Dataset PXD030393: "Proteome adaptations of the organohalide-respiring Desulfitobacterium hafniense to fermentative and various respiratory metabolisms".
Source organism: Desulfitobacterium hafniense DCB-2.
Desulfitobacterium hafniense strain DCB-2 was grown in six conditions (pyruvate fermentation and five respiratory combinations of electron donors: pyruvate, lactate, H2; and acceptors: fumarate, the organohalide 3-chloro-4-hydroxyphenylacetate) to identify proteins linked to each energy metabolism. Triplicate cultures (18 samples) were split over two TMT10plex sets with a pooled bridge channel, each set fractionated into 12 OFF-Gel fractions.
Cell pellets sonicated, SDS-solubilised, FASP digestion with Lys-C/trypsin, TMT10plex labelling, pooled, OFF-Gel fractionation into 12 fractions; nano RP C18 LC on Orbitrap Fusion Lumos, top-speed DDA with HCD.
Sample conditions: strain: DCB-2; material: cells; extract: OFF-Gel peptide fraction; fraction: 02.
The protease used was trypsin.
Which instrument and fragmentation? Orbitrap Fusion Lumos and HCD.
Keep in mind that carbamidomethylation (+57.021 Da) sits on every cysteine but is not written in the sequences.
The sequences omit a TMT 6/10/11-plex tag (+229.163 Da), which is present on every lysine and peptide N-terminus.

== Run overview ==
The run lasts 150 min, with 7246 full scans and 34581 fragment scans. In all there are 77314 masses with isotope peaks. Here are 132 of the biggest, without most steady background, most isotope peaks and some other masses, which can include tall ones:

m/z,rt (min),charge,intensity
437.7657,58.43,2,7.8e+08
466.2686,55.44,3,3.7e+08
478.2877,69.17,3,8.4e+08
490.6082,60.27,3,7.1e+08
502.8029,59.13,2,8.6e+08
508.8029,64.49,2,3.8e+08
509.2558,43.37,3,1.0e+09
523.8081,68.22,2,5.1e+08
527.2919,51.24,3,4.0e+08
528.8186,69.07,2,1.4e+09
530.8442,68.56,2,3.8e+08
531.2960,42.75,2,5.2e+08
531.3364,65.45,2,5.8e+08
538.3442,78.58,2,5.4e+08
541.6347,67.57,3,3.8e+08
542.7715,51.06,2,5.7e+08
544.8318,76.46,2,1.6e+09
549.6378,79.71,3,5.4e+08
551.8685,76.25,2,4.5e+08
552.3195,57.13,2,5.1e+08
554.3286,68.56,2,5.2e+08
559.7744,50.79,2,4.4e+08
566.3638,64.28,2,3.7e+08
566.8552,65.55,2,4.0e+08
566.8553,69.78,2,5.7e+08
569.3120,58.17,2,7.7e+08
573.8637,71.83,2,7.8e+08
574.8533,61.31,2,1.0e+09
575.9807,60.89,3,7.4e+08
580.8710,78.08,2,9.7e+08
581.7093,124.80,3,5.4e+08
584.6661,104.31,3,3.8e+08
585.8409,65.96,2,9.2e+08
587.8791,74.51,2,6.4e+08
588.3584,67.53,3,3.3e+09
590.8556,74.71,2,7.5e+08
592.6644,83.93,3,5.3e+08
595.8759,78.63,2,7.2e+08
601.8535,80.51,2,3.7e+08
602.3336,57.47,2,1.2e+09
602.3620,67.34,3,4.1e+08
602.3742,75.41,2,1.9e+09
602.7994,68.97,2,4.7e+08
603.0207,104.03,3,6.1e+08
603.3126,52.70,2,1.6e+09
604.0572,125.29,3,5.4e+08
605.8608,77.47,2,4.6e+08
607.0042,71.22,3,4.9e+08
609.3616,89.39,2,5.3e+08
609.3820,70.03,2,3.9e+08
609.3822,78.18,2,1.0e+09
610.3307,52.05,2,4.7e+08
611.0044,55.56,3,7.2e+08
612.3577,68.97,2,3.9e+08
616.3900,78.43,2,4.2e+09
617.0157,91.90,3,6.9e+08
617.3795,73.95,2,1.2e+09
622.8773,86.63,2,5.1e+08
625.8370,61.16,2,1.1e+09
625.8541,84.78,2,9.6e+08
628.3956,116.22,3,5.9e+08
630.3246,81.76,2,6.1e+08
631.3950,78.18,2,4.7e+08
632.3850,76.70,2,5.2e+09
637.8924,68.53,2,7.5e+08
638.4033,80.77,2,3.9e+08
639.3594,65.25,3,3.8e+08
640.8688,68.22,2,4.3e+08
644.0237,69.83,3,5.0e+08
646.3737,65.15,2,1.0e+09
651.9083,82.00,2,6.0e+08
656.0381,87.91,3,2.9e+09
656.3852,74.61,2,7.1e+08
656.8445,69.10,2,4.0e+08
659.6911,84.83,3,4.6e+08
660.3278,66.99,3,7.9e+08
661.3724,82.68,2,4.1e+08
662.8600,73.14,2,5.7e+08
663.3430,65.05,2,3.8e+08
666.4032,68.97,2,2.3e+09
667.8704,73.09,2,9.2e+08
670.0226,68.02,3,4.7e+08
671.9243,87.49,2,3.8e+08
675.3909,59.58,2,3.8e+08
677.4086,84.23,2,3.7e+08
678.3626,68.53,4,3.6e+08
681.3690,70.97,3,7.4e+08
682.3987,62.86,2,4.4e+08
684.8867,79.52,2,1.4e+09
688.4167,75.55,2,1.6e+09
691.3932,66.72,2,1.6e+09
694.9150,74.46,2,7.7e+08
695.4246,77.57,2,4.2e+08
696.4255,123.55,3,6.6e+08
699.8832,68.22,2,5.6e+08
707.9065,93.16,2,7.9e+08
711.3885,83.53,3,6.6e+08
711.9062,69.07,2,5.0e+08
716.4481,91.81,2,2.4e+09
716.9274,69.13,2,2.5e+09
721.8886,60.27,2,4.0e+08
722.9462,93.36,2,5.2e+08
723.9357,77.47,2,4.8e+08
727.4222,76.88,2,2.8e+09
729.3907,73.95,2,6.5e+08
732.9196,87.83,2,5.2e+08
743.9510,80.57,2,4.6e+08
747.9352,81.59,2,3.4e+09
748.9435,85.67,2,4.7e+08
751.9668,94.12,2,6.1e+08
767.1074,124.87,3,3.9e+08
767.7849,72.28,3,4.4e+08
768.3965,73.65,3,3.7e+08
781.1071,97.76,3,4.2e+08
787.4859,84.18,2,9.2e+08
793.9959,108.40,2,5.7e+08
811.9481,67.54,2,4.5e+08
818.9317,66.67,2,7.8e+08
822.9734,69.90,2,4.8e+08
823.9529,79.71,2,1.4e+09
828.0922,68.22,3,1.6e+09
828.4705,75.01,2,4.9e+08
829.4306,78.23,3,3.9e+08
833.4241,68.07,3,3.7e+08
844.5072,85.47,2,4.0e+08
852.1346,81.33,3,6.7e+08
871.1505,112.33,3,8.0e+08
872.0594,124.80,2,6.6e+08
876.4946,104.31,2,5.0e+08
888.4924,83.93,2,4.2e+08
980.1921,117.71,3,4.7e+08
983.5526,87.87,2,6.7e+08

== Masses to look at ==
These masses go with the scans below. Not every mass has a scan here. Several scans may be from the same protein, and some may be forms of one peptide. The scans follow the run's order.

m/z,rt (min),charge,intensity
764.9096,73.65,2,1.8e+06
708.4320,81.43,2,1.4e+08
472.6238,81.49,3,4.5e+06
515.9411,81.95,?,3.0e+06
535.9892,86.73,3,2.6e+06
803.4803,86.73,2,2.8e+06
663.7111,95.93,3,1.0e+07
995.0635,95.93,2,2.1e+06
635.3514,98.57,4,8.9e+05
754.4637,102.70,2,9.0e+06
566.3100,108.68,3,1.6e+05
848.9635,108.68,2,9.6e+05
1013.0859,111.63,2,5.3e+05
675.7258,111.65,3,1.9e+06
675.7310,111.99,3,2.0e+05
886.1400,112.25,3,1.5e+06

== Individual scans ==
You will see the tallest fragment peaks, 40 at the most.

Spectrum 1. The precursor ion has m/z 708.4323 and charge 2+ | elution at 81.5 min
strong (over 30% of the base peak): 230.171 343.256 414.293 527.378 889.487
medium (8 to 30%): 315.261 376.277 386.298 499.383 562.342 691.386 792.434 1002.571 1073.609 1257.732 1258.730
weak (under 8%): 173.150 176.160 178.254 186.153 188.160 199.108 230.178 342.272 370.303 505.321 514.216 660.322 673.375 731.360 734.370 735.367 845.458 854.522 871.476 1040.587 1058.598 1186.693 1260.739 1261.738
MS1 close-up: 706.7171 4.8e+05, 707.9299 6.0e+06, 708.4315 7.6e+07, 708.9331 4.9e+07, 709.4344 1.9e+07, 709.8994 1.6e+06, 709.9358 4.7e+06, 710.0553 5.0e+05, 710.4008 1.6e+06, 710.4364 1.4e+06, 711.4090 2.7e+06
Peak labels: 376.277: y1+ +K; 505.321: y2+ +E; 562.342: y3+ +G; 691.386: y4+ +E; 792.434: y5+ +T; 889.487: y6+ +P; 1002.571: y7+ +I; 1073.609: y8+ +A; 343.256: b1+ +I; 414.293: b2+ +A; 527.378: b3+ +I; 854.522: b6+ +PTE; 1040.587: b8+ +GE; 673.375: y4-H2O+; 871.476: y6-H2O+; 315.261: a1+; 386.298: a2+; 499.383: a3+; 199.108: PT internal; 514.216: PTEGE internal; 230.171: intact tag
Rank 1: IAIPTEGEK
Chance of being right: 99%
Close rivals: nothing close
Protein: Dinitrogenase iron-molybdenum cofactor biosynthesis protein (Dhaf_2758, B8FWH1)

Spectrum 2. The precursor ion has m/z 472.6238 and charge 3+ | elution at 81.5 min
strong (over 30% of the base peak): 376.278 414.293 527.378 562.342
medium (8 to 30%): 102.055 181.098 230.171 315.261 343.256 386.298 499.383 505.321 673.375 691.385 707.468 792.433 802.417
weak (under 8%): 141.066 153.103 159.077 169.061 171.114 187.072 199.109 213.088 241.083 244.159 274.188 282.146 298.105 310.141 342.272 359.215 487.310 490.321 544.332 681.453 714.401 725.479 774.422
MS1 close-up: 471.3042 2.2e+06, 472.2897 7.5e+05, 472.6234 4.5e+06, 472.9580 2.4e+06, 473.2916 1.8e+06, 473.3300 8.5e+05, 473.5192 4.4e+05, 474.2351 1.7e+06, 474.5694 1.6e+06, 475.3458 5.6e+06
Same neutral mass as scan 1, at another charge and at about the same time. Recurring here: that scan's b1+, b2+, b3+, y1+, y2+, y3+, y4+ and y5+.
Peak labels: 376.278: y1+ +K; 505.321: y2+ +E; 562.342: y3+ +G; 691.385: y4+ +E; 792.433: y5+ +T; 343.256: b1+ +I; 414.293: b2+ +A; 527.378: b3+ +I; 725.479: b5+ +PT; 487.310: y2-H2O+; 244.159: y2-H2O++; 544.332: y3-H2O+; 673.375: y4-H2O+; 774.422: y5-H2O+; 707.468: b5-H2O+; 315.261: a1+; 386.298: a2+; 499.383: a3+; 159.077: EG-CO internal; 169.061: EG-H2O internal; 171.114: PT-CO internal; 181.098: PT-H2O internal; 187.072: EG internal; 199.109: PT internal; 102.055: imm(E); 230.171: intact tag
Rank 1: IAIPTEGEK
Chance of being right: 99%
Close rivals: nothing close
Protein: Dinitrogenase iron-molybdenum cofactor biosynthesis protein (Dhaf_2758, B8FWH1)

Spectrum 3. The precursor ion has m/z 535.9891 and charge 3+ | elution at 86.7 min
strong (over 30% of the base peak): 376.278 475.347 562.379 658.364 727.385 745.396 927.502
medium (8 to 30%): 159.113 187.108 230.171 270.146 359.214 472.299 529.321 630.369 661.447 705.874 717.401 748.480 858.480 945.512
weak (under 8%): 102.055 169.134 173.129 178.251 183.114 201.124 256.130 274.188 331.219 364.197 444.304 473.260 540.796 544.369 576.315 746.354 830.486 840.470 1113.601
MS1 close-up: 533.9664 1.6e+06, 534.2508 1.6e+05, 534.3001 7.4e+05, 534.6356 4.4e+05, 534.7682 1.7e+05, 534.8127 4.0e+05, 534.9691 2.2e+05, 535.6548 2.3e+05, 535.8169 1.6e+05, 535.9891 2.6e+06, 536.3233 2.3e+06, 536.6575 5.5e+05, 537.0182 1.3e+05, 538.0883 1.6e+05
Peak labels: 376.278: y1+ +K; 475.347: y2+ +V; 562.379: y3+ +S; 661.447: y4+ +V; 748.480: y5+ +S; 359.214: b1+ +E; 472.299: b2+ +I; 529.321: b3+ +G; 658.364: b4+ +E; 745.396: b5+ +S; 858.480: b6+ +L; 945.512: b7+ +S; 544.369: y3-H2O+; 727.385: b5-H2O+; 840.470: b6-H2O+; 927.502: b7-H2O+; 1113.601: b9-H2O+; 444.304: a2+; 630.369: a4+; 717.401: a5+; 830.486: a6+; 159.113: SV-CO internal; 173.129: SL-CO internal; 183.114: SL-H2O internal; 187.108: SV internal; 201.124: SL internal; 102.055: imm(E); 230.171: intact tag
Rank 1: EIGESLSVSVK
Chance of being right: 99%
Close rivals: nothing close
Protein: Stage 0 sporulation protein A homolog (Dhaf_1230, B8G172)

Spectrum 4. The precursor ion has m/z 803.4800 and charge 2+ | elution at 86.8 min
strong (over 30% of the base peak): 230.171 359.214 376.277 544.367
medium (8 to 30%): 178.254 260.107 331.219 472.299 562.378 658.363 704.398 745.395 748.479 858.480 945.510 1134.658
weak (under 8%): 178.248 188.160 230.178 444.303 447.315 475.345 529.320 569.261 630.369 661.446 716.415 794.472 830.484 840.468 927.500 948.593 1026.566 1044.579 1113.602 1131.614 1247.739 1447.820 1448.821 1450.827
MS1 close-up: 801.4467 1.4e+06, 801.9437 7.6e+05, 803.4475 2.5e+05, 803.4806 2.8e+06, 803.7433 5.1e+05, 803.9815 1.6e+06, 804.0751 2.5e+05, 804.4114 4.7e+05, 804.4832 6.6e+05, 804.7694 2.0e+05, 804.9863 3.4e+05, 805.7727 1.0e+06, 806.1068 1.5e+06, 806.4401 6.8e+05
The same neutral mass as scan 3, in a different charge state and at about the same time. Recurring here: scan 3's b5+, b6+, b7+, y1+, y2+, y3+, y4+ and y5+.
Peak labels: 376.277: y1+ +K; 475.345: y2+ +V; 562.378: y3+ +S; 661.446: y4+ +V; 748.479: y5+ +S; 948.593: y7+ +SL; 1134.658: y9+ +GE; 1247.739: y10+ +I; 359.214: b1+ +E; 472.299: b2+ +I; 529.320: b3+ +G; 658.363: b4+ +E; 745.395: b5+ +S; 858.480: b6+ +L; 945.510: b7+ +S; 1044.579: b8+ +V; 1131.614: b9+ +S; 544.367: y3-H2O+; 840.468: b6-H2O+; 927.500: b7-H2O+; 1026.566: b8-H2O+; 1113.602: b9-H2O+; 331.219: a1+; 444.303: a2+; 630.369: a4+; 830.484: a6+; 794.472: precursor-H2O++; 230.171: intact tag
Rank 1: EIGESLSVSVK
Chance of being right: 99%
Close rivals: nothing close
Protein: Stage 0 sporulation protein A homolog (Dhaf_1230, B8G172)

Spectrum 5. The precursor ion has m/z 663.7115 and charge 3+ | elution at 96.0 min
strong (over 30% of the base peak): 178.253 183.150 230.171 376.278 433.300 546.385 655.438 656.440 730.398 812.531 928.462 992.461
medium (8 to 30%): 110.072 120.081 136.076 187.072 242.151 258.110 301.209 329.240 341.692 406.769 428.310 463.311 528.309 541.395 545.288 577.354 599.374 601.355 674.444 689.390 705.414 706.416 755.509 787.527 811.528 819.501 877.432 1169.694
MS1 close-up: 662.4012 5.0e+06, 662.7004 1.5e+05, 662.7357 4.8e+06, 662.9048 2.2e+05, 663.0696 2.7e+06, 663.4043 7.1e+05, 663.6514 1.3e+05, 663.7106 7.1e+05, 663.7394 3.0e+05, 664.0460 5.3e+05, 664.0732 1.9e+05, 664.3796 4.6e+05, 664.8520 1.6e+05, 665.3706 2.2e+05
Peak labels: 376.278: y1+ +K; 433.300: y2+ +G; 546.385: y3+ +I; 674.444: y4+ +Q; 787.527: y5+ +L; 601.355: b4+; 730.398: b5+ +E; 877.432: b6+ +M[Oxidation]; 992.461: b7+ +D; 928.462: b7-CH4SO+; 230.171: intact tag
Rank 1: SLGNEM[Oxidation]DPILQIGK
Chance of being right: 99%
Close rivals: nothing close
Protein: CRM domain-containing protein (Dhaf_4333, B8FUR8)
Probable co-eluting peptide: VVINVGVGEAIQNSK/3 at m/z 662.40, with 428.310: b2+; 463.311: y2+; 541.395: b3+; 577.354: y3+; 655.438: b4+; 705.414: y4+; 811.528: b6+

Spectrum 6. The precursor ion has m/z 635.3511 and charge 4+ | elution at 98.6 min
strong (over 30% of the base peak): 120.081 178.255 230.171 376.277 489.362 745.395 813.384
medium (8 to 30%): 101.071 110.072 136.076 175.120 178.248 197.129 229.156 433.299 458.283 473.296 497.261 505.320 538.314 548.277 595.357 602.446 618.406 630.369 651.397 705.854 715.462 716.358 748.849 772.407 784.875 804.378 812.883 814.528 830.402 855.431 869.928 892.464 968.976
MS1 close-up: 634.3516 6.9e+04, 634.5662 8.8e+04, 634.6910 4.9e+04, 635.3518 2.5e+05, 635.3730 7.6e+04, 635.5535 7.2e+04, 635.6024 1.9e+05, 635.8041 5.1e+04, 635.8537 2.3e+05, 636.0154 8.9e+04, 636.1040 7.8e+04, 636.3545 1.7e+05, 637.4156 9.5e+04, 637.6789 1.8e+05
Peak labels: 376.277: y1+ +K; 489.362: y2+ +L; 602.446: y3+ +L; 458.283: b2+ +ID; 630.369: b4+ +TA; 745.395: b5+ +D; 892.464: b6+ +F; 812.883: b12++; 968.976: b15++ +IAQ; 804.378: b12-NH3++; 101.071: imm(Q); 110.072: imm(H); 120.081: imm(F); 230.171: intact tag; 813.384: b12++ iso1
Rank 1: IDTADFQH[Oxidation]QHEGIAQLLK
Chance of being right: 20%
Close rivals: IDTADFQHQH[Oxidation]EGIAQLLK 20%; something else 60%
Protein: Dinitrogenase iron-molybdenum cofactor biosynthesis protein (Dhaf_2758, B8FWH1), if the peptide is right

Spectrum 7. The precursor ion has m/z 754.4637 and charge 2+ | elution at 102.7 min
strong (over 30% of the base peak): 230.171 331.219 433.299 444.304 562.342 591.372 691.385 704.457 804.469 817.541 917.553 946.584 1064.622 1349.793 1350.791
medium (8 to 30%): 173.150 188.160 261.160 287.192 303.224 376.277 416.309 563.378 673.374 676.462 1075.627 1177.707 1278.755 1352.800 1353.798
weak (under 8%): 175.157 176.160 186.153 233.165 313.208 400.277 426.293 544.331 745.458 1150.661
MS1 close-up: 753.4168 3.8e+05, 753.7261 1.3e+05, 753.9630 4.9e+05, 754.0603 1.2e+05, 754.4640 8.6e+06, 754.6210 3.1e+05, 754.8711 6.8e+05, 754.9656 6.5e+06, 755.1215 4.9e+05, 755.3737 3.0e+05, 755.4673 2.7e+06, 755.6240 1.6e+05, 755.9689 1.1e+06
Peak labels: 376.277: y1+ +K; 433.299: y2+ +G; 562.342: y3+ +E; 691.385: y4+ +E; 804.469: y5+ +I; 917.553: y6+ +L; 1064.622: y7+ +F; 1177.707: y8+ +L; 331.219: b1+ +T; 444.304: b2+ +L; 591.372: b3+ +F; 704.457: b4+ +L; 817.541: b5+ +I; 946.584: b6+ +E; 1075.627: b7+ +E; 544.331: y3-H2O+; 673.374: y4-H2O+; 426.293: b2-H2O+; 303.224: a1+; 416.309: a2+; 563.378: a3+; 676.462: a4+; 745.458: precursor-H2O++; 233.165: LF-CO internal; 261.160: LF internal; 230.171: intact tag
Rank 1: TLFLIEEGK
Chance of being right: 99%
Close rivals: nothing close
Protein: Dinitrogenase iron-molybdenum cofactor biosynthesis protein (Dhaf_2758, B8FWH1)

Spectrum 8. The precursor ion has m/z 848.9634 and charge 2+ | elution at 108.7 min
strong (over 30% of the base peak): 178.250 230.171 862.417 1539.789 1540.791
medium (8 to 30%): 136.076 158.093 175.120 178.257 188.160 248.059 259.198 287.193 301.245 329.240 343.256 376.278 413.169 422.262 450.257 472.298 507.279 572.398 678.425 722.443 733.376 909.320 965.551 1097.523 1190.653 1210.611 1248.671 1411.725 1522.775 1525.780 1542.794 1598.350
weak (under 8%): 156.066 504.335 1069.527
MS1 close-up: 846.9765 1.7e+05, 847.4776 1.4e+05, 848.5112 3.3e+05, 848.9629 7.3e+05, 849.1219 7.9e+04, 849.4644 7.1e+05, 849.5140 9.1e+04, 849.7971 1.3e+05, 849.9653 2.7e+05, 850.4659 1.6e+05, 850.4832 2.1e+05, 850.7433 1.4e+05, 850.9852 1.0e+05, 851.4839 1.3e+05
Peak labels: 175.120: y1+ +R; 1190.653: y10+; 287.193: b1+ +G; 450.257: b2+ +Y; 507.279: b3+ +G; 733.376: b5+ +PE; 862.417: b6+ +E; 158.093: y1-NH3+; 259.198: a1+; 422.262: a2+; 413.169: GPEE internal; 136.076: imm(Y); 230.171: intact tag
Rank 1: GYGPEEYALSILR
Chance of being right: 99%
Close rivals: nothing close
Protein: TPM domain-containing protein (Dhaf_0875, B8FX52)

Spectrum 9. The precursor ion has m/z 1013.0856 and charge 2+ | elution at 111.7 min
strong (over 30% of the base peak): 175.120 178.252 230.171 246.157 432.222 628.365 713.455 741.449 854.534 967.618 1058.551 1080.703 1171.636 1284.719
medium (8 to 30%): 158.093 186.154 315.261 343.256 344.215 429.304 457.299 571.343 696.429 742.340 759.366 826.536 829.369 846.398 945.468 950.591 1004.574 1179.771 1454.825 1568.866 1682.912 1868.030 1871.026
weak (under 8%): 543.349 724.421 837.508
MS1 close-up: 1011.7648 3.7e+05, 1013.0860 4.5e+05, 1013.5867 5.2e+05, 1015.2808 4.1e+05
Peak labels: 175.120: y1+ +R; 246.157: y2+ +A; 432.222: y4+ +GE; 759.366: y7+ +PTE; 846.398: y8+ +S; 945.468: y9+ +V; 1058.551: y10+ +L; 1171.636: y11+ +I; 1284.719: y12+ +L; 1454.825: y14+ +GL; 1568.866: y15+ +N; 1682.912: y16+ +N; 343.256: b1+ +L; 457.299: b2+ +N; 571.343: b3+ +N; 628.365: b4+ +G; 741.449: b5+ +L; 854.534: b6+ +L; 967.618: b7+ +I; 1080.703: b8+ +L; 1179.771: b9+ +V; 158.093: y1-NH3+; 742.340: y7-NH3+; 829.369: y8-NH3+; 724.421: b5-NH3+; 837.508: b6-NH3+; 950.591: b7-NH3+; 315.261: a1+; 429.304: a2+; 543.349: a3+; 713.455: a5+; 826.536: a6+; 1004.574: precursor-NH3++; 230.171: intact tag
Rank 1: LNNGLLILVSPTEGEAR
Chance of being right: 99%
Close rivals: nothing close
Protein: TPM domain-containing protein (Dhaf_0875, B8FX52)

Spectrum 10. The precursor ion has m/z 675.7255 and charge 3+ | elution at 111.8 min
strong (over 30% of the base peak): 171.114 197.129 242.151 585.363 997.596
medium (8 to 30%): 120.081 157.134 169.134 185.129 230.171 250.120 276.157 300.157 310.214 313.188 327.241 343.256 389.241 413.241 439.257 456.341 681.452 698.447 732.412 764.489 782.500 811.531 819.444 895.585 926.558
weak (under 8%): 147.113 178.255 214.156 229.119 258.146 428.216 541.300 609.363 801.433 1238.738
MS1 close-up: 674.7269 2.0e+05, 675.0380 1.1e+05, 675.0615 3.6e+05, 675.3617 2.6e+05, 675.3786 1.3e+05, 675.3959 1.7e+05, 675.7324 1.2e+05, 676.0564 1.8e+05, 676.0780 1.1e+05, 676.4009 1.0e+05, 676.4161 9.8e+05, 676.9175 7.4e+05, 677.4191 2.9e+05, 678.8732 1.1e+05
Peak labels: 343.256: b1+ +L; 230.171: intact tag
Rank 1: LNNGLLILVSPTEGEAR
Chance of being right: 60%
Close rivals: LFKEGFGTGHGFLR as its M+1 isotope 5%; something else 35%
Protein: TPM domain-containing protein (Dhaf_0875, B8FX52), if the peptide is right

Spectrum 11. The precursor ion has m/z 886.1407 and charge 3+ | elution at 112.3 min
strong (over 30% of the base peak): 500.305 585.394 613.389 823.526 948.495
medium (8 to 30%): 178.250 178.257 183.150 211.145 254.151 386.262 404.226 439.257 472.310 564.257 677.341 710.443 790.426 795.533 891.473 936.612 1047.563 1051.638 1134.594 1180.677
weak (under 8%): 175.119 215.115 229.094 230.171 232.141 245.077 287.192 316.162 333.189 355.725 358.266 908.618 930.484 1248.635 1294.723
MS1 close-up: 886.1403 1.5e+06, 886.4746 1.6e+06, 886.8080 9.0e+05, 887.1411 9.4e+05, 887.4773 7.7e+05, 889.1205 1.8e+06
Peak labels: 175.119: y1+ +R; 232.141: y2+ +G; 333.189: y3+ +T; 404.226: y4+ +A; 564.257: y5+ +C; 677.341: y6+ +I; 790.426: y7+ +I; 891.473: y8+ +T; 948.495: y9+ +G; 1047.563: y10+ +V; 1134.594: y11+ +S; 1248.635: y12+ +N; 287.192: b1+ +G; 386.262: b2+ +V; 500.305: b3+ +N; 613.389: b4+ +I; 710.443: b5+ +P; 823.526: b6+ +I; 936.612: b7+ +L; 1051.638: b8+ +D; 1180.677: b9+ +E; 1294.723: b10+ +N; 215.115: y2-NH3+; 316.162: y3-NH3+; 930.484: y9-H2O+; 358.266: a2+; 472.310: a3+; 585.394: a4+; 795.533: a6+; 908.618: a7+; 183.150: IP-CO internal; 211.145: IP internal; 229.094: NN internal; 245.077: DE internal; 439.257: PILD internal; 230.171: intact tag
Rank 1: GVNIPILDENNNSVGTIICATGR
Chance of being right: 99%
Close rivals: nothing close
Protein: Methyl-accepting chemotaxis sensory transducer (Dhaf_1521, B8FP48)

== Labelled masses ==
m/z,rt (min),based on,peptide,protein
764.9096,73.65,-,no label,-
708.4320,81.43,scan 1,IAIPTEGEK,Dinitrogenase iron-molybdenum cofactor biosynthesis protein (B8FWH1)
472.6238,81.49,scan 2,IAIPTEGEK,Dinitrogenase iron-molybdenum cofactor biosynthesis protein (B8FWH1)
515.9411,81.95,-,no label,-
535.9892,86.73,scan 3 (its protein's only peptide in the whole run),EIGESLSVSVK,Stage 0 sporulation protein A homolog (B8G172) (rests on one peptide)
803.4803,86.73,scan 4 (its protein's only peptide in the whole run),EIGESLSVSVK,Stage 0 sporulation protein A homolog (B8G172) (rests on one peptide)
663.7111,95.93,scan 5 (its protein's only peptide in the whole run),SLGNEM[Oxidation]DPILQIGK,CRM domain-containing protein (B8FUR8) (rests on one peptide)
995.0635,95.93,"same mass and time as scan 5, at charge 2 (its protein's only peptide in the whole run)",SLGNEM[Oxidation]DPILQIGK,CRM domain-containing protein (B8FUR8) (rests on one peptide)
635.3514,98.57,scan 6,IDTADFQH[Oxidation]QHEGIAQLLK (only a guess),"Dinitrogenase iron-molybdenum cofactor biosynthesis protein (B8FWH1), if the peptide is right"
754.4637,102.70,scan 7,TLFLIEEGK,Dinitrogenase iron-molybdenum cofactor biosynthesis protein (B8FWH1)
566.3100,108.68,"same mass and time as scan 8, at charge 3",GYGPEEYALSILR,TPM domain-containing protein (B8FX52)
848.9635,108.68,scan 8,GYGPEEYALSILR,TPM domain-containing protein (B8FX52)
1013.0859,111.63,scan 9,LNNGLLILVSPTEGEAR,TPM domain-containing protein (B8FX52)
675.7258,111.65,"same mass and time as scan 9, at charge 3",LNNGLLILVSPTEGEAR,TPM domain-containing protein (B8FX52)
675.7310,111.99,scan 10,LNNGLLILVSPTEGEAR (uncertain),"TPM domain-containing protein (B8FX52), if the peptide is right"
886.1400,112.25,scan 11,GVNIPILDENNNSVGTIICATGR,Methyl-accepting chemotaxis sensory transducer (B8FP48)

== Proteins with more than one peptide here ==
- Scans 1, 2 and 7: 2 peptides of Dinitrogenase iron-molybdenum cofactor biosynthesis protein (Dhaf_2758, B8FWH1). These scans cover residues 5-13 and 25-33 of its 132 residues. Scan 6 may belong here too.
- Scans 8 and 9: 2 peptides of TPM domain-containing protein (Dhaf_0875, B8FX52). These scans cover residues 83-95 and 104-120 of its 264 residues. Scan 10 may belong here too.